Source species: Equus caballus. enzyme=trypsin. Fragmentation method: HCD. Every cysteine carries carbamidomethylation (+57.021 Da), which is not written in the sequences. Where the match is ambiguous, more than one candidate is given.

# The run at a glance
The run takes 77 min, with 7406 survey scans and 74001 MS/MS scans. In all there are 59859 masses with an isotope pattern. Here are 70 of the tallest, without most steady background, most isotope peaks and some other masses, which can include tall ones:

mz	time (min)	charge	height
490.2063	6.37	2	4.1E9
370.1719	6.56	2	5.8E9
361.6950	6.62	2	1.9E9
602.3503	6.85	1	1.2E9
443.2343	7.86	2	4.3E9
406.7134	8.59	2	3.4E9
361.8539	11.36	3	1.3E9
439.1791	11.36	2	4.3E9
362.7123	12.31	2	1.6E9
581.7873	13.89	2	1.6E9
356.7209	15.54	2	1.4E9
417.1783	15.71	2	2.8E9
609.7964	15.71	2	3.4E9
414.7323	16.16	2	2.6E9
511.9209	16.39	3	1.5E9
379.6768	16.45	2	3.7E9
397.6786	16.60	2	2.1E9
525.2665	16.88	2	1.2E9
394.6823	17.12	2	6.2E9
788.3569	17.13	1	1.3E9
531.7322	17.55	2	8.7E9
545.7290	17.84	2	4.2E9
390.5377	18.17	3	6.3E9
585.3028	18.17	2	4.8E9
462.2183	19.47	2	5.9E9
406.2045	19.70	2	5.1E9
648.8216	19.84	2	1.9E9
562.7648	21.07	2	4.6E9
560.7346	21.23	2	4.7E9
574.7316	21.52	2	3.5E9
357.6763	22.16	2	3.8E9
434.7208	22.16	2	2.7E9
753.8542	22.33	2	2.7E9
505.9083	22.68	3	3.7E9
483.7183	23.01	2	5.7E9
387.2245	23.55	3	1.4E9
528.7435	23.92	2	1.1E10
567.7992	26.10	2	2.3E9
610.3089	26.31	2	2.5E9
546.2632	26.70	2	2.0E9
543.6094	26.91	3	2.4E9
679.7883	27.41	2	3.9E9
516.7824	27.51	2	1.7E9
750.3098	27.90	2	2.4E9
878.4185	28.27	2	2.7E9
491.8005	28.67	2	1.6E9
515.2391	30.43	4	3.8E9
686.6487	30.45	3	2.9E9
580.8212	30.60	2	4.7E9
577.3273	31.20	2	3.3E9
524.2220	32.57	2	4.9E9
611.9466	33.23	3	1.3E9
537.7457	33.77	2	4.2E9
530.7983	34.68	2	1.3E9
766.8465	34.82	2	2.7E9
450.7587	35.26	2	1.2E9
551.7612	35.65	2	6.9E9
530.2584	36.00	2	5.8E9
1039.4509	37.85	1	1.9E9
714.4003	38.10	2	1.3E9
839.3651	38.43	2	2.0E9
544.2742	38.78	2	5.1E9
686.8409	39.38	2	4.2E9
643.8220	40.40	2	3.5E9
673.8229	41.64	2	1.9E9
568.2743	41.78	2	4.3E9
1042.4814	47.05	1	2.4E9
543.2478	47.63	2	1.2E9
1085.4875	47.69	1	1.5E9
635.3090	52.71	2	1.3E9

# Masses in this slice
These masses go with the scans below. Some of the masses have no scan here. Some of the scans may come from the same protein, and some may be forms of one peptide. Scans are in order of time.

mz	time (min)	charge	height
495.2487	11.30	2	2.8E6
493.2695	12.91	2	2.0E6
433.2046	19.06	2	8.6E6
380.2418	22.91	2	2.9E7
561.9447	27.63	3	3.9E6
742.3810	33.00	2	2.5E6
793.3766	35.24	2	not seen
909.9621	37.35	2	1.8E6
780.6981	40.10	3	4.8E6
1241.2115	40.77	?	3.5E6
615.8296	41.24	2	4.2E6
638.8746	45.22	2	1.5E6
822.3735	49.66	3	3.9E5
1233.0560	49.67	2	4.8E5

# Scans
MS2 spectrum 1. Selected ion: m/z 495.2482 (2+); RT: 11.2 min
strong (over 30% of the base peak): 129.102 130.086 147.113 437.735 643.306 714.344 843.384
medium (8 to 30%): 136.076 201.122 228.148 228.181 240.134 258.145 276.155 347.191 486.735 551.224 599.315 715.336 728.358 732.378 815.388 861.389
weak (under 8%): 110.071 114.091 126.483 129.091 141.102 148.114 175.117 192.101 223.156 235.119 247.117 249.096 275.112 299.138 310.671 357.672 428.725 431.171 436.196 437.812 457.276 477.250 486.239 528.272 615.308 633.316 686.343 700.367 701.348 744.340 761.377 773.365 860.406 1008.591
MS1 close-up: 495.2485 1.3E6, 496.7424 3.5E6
Labelled peaks: no assignments
Leading candidate: unknown

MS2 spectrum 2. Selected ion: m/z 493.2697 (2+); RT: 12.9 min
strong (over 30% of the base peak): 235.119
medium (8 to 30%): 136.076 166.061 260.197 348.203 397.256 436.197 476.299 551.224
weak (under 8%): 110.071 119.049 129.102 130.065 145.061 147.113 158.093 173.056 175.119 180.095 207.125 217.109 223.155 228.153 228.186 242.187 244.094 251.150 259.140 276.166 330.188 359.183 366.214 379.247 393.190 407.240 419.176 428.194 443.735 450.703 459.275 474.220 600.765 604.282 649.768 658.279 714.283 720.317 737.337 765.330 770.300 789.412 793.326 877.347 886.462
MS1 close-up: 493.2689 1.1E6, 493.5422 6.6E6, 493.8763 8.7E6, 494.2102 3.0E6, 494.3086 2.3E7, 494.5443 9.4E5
Labelled peaks: no assignments
Leading candidate: unassigned

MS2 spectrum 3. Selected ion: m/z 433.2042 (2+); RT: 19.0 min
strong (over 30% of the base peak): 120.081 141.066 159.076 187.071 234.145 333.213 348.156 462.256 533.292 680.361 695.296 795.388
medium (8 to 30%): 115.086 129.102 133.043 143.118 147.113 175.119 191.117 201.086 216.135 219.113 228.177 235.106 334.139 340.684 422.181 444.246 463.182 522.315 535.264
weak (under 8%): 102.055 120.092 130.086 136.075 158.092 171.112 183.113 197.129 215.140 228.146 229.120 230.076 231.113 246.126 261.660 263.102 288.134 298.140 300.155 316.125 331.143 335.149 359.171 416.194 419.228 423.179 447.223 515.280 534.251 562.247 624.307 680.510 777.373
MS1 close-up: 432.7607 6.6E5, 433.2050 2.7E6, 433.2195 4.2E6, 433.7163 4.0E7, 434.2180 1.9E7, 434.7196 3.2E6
Labelled peaks:
175.119: y1 +R
335.149: y2 +C
422.181: y3 +S
535.264: y4 +L
695.296: y5 +C
348.156: y5++
171.112: b2 +GL
331.143: b3 +C
158.092: y1-NH3
143.118: a2
133.043: Imm-C(cam)
Leading candidate: GLCLSCR - 0.98
Another precursor seems to contribute: ADFAEVSK [z=2] - y1 147.113, b2 187.071, y2 234.145, y3 333.213, b3 334.139, y4 462.256, y5 533.292, y6 680.361, y7 795.388

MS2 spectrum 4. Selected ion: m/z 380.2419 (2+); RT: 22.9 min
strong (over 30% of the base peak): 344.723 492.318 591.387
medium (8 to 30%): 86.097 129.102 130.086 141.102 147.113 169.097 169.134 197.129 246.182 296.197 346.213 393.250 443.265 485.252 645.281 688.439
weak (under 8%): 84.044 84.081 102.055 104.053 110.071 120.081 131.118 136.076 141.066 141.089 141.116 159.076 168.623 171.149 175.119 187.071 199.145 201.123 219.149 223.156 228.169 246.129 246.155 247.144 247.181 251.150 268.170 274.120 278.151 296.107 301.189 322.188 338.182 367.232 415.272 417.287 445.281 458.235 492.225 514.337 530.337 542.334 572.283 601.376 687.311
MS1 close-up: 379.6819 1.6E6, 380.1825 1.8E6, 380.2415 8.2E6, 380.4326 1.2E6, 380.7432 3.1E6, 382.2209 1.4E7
Labelled peaks:
147.113: y1 +K
246.182: y2 +V
393.250: y3 +F
492.318: y4 +V
591.387: y5 +V
296.197: y5++
688.439: y6 +P
344.723: y6++
169.097: b2 +AP
367.232: b4 +VV
129.102: y1-H2O
130.086: y1-NH3
228.169: y2-H2O
141.102: a2
169.134: internal PV-CO
171.149: internal VV-CO
197.129: internal PV
199.145: internal VV
219.149: internal VF-CO
247.144: internal VF
346.213: internal VVF
443.265: internal PVVF
445.281: internal VVFV
542.334: internal PVVFV
84.081: Imm-K-NH3
120.081: Imm-F
Leading candidate: APVVFVK - 0.99

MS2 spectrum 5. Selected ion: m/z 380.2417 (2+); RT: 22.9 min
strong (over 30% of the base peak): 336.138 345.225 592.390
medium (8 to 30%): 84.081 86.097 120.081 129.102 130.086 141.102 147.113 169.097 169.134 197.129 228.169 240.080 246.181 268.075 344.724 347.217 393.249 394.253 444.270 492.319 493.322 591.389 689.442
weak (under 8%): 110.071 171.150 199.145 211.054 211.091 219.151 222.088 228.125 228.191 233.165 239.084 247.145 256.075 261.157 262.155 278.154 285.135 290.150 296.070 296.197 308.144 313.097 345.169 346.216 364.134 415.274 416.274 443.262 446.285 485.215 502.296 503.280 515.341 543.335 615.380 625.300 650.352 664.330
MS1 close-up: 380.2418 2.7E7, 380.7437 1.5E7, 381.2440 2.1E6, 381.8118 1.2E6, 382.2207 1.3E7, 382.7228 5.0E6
The same precursor as scan 4 and at about the same time. The peaks in common include scan 4's b2, y1, y2, y3, y4, y5, y5++ and y6++.
Labelled peaks:
147.113: y1 +K
246.181: y2 +V
393.249: y3 +F
492.319: y4 +V
591.389: y5 +V
296.197: y5++
344.724: y6++ +P
169.097: b2 +AP
129.102: y1-H2O
130.086: y1-NH3
228.169: y2-H2O
141.102: a2
443.262: internal PVVF
84.081: Imm-K-NH3
120.081: Imm-F
Leading candidate: APVVFVK - 0.99

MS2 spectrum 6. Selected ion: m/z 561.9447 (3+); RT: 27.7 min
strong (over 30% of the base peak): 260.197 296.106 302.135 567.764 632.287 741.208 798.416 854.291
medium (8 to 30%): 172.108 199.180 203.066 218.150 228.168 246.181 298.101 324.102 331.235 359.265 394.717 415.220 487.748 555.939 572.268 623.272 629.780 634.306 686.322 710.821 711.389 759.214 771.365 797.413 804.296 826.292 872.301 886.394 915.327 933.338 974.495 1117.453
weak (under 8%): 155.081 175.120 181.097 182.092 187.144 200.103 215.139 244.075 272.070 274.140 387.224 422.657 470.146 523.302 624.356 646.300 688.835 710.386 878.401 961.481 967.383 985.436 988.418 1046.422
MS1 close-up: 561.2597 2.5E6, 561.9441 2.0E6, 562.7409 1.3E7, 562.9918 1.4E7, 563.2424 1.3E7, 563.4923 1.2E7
Labelled peaks:
246.181: y2 +VK
634.306: y6
771.365: y7 +H
886.394: y8 +D
572.268: y11++ +SAV
629.780: y12++ +D
686.322: y13++ +L
200.103: b2 +QA
182.092: b2-H2O
646.300: b13-H2O++
710.821: b14-H2O++
172.108: a2
555.939: parent-H2O+++
Leading candidate: QALLDSAVDHGSDEVK - 0.99

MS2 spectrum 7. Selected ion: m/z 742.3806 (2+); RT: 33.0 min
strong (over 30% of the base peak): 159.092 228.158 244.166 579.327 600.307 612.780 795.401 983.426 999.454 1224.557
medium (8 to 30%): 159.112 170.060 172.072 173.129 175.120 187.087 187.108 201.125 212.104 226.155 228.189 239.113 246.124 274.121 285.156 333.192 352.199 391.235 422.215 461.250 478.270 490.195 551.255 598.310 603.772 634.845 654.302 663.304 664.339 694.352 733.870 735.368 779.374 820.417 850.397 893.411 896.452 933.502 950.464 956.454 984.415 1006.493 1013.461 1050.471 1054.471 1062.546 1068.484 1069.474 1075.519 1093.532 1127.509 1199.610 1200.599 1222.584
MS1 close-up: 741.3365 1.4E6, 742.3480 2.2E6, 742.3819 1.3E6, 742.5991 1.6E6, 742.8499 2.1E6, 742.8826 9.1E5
Labelled peaks:
244.166: y2 +PK
391.235: y3 +F
478.270: y4 +S
820.417: y7 +DNI
933.502: y8 +L
1062.546: y9 +E
1199.610: y10 +H
600.307: y10++
172.072: b2 +NG
285.156: b3 +I
422.215: b4 +H
551.255: b5 +E
664.339: b6 +L
779.374: b7 +D
893.411: b8 +N
1006.493: b9 +I
1093.532: b10 +S
226.155: y2-H2O
1075.519: b10-H2O
1222.584: b11-H2O
733.870: parent-NH3++
Leading candidate: NGIHELDNISFPK - 0.99

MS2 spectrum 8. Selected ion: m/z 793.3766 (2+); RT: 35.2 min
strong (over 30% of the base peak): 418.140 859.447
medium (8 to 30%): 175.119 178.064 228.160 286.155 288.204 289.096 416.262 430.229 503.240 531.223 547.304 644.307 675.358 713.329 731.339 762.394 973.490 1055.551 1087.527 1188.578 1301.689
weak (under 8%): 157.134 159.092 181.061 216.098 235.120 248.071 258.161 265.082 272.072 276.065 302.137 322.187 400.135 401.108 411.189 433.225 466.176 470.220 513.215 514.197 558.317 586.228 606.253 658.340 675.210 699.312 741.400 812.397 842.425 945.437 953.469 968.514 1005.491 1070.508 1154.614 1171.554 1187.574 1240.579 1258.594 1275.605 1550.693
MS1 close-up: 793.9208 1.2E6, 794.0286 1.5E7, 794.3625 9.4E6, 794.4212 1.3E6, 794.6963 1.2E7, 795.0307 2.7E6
Labelled peaks:
175.119: y1 +R
842.425: y7
289.096: b2 +CQ
531.223: b4 +LE
470.220: y8-NH3++
272.072: b2-NH3
513.215: b4-H2O
514.197: b4-NH3
Leading candidate: CQLEVNKSSHNNR - 0.40; else CQELVNKSSHNNR - 0.25

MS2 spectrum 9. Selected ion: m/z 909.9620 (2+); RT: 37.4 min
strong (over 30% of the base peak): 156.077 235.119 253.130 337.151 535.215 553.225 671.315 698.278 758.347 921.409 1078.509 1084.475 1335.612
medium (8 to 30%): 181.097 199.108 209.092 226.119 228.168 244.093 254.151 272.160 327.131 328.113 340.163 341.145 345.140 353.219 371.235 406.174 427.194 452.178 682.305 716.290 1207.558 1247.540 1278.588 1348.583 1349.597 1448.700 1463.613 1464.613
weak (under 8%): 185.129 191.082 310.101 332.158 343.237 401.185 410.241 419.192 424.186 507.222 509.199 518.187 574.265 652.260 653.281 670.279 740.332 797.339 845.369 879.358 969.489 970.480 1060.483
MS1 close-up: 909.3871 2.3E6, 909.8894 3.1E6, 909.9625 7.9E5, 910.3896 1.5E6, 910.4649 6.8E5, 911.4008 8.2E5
Labelled peaks:
682.305: y6
797.339: y7 +D
1078.509: y10 +PAL
1207.558: y11 +E
1278.588: y12 +A
1335.612: y13 +G
1448.700: y14 +L
185.129: b2 +LA
272.160: b3 +S
371.235: b4 +V
254.151: b3-H2O
353.219: b4-H2O
343.237: a4
Leading candidate: LASVLGAEPALDSEMTSK - 0.99

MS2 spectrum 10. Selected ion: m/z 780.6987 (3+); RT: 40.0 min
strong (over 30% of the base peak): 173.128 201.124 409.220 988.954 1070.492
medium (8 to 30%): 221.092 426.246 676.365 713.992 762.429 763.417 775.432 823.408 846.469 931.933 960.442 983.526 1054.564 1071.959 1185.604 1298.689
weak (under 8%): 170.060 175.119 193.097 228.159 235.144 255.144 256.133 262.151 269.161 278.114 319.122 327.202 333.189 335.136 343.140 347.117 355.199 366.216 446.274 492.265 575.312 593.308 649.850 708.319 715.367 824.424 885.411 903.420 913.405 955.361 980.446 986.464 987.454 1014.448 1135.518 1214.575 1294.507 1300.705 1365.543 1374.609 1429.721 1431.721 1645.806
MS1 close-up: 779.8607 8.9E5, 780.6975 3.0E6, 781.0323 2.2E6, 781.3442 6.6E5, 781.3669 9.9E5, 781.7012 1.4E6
Labelled peaks:
175.119: y1 +R
262.151: y2 +S
333.189: y3 +A
446.274: y4 +L
575.312: y5 +E
676.365: y6 +T
775.432: y7 +V
846.469: y8 +A
983.526: y9 +H
492.265: y9++
1054.564: y10 +A
1185.604: y11 +M
593.308: y11++
1298.689: y12 +L
649.850: y12++
1429.721: y13 +M
715.367: y13++
1645.806: y15 +SE
823.408: y15++
903.420: y16++ +C
931.933: y17++ +G
960.442: y18++ +G
988.954: y19++ +G
1070.492: y20++ +Y
713.992: y20+++
201.124: b2 +TV
980.446: y19-NH3++
173.128: a2
193.097: internal YG-CO
221.092: internal YG
278.114: internal YGG
335.136: internal YGGG
409.220: internal HAVT
Leading candidate: TVYGGGCSEMLMAHAVTELASR - 0.99

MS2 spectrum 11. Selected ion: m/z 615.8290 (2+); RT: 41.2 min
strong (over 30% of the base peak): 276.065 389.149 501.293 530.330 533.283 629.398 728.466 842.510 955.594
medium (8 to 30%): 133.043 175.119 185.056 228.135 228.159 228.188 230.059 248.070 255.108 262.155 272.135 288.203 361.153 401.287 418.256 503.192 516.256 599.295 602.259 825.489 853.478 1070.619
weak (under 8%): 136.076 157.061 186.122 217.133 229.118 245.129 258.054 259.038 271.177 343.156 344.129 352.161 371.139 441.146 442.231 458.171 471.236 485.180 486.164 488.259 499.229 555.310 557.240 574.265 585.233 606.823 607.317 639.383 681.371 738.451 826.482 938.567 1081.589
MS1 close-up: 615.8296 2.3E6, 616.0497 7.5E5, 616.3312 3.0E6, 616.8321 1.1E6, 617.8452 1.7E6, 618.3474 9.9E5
Labelled peaks:
175.119: y1 +R
288.203: y2 +L
401.287: y3 +L
530.330: y4 +E
629.398: y5 +V
728.466: y6 +V
842.510: y7 +N
955.594: y8 +L
1070.619: y9 +D
276.065: b2 +CD
389.149: b3 +L
503.192: b4 +N
602.259: b5 +V
271.177: y2-NH3
825.489: y7-NH3
938.567: y8-NH3
258.054: b2-H2O
371.139: b3-H2O
485.180: b4-H2O
486.164: b4-NH3
585.233: b5-NH3
133.043: a1
248.070: a2
361.153: a3
574.265: a5
606.823: parent-H2O++
607.317: parent-NH3++
228.135: internal LN
229.118: internal DL
442.231: internal DLNV
Leading candidate: CDLNVVELLR - 0.99

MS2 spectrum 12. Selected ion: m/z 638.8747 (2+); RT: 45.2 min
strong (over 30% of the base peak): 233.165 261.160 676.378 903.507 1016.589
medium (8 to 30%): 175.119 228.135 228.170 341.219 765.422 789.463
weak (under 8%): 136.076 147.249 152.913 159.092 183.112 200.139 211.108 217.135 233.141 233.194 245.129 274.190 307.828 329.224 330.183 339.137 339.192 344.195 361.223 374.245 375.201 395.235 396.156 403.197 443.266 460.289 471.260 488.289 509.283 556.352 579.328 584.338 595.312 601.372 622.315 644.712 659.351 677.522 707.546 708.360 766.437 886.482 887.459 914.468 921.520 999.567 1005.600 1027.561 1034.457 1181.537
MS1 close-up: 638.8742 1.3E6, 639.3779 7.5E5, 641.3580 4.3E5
Labelled peaks:
175.119: y1 +R
274.190: y2 +V
361.223: y3 +S
579.328: y5 +AF
676.378: y6 +P
789.463: y7 +L
395.235: y7++
903.507: y8 +N
1016.589: y9 +L
261.160: b2 +FI
374.245: b3 +L
488.289: b4 +N
601.372: b5 +L
344.195: y3-NH3
659.351: y6-NH3
330.183: y6-NH3++
886.482: y8-NH3
999.567: y9-NH3
471.260: b4-NH3
233.165: a2
200.139: internal LN-CO
228.135: internal LN
341.219: internal ILN
403.197: internal PAFS
Leading candidate: FILNLPAFSVR - 0.99

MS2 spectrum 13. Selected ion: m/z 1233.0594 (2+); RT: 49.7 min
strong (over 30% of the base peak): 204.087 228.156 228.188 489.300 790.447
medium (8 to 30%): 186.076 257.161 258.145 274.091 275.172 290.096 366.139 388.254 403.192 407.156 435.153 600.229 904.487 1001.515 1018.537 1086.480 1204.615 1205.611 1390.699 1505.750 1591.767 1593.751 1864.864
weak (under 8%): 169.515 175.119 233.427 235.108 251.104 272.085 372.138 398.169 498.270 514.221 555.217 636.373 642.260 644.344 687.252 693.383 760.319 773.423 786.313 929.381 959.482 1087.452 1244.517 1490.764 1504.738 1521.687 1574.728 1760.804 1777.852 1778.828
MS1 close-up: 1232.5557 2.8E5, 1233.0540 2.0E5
Labelled peaks:
275.172: y2 +QK
388.254: y3 +I
489.300: y4 +T
636.373: y5 +F
693.383: y6 +G
790.447: y7 +P
904.487: y8 +N
1018.537: y9 +N
1204.615: y10 +W
1390.699: y11 +W
1504.738: y12 +N
1591.767: y13 +S
1777.852: y14 +W
1864.864: y15 +S
290.096: b3 +SDS
600.229: b5 +YF
687.252: b6 +S
257.161: y2-H2O
258.145: y2-NH3
773.423: y7-NH3
1001.515: y9-NH3
1574.728: y13-NH3
1760.804: y14-NH3
272.085: b3-H2O
435.153: b4-H2O
235.108: internal FS
251.104: internal SY
398.169: internal SYF
644.344: internal PGFTIQ
1205.611: y10 isotope
1505.750: y12 isotope
Leading candidate: SDSYFSWSNWWNNPGFTIQK via the M+1 peak - 0.99

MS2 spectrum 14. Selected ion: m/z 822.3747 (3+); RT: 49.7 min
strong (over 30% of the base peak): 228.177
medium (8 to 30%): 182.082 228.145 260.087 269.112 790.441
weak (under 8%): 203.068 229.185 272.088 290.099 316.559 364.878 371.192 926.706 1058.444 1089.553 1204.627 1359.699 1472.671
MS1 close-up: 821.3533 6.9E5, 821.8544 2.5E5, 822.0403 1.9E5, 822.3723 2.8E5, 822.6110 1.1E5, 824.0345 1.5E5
Labelled peaks:
790.441: y7
1204.627: y10 +WNN
203.068: b2 +SD
290.099: b3 +S
272.088: b3-H2O
Leading candidate: SDSYFSWSNWWNNPGFTIQK via the M+1 peak - 0.60

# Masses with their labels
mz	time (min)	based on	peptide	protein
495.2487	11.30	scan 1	unknown	-
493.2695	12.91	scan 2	unknown	-
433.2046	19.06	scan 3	GLCLSCR	LPL
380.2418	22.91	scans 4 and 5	APVVFVK	LPL
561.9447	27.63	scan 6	QALLDSAVDHGSDEVK	CCT2
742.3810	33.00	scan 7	NGIHELDNISFPK	PSMB2
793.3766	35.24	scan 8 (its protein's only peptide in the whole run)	CQLEVNKSSHNNR (only a guess)	LARP1B, if the peptide is right (rests on one peptide)
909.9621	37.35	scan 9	LASVLGAEPALDSEMTSK	DPP3
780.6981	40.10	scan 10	TVYGGGCSEMLMAHAVTELASR	CCT2
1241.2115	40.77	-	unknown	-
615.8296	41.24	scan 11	CDLNVVELLR	LCN6
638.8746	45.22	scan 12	FILNLPAFSVR	PSMB2
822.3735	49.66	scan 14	SDSYFSWSNWWNNPGFTIQK via the M+1 peak (uncertain)	LPL, if the peptide is right
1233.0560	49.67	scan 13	SDSYFSWSNWWNNPGFTIQK via the M+1 peak	LPL

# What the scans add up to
- Scans 3, 4, 5 and 13: 3 peptides of Lipoprotein lipase (LPL, F6QUF7). These scans cover residues 296-302, 407-426 and 454-460 of its 491 residues. Scan 14 may belong here too.
- Scans 6 and 10: 2 peptides of T-complex protein 1 subunit beta (CCT2, A0A3Q2GXR2). These scans cover residues 139-154 and 406-427 of its 538 residues.
- Scans 7 and 12: 2 peptides of Proteasome subunit beta (PSMB2, F6WL01). These scans cover residues 171-181 and 186-198 of its 201 residues.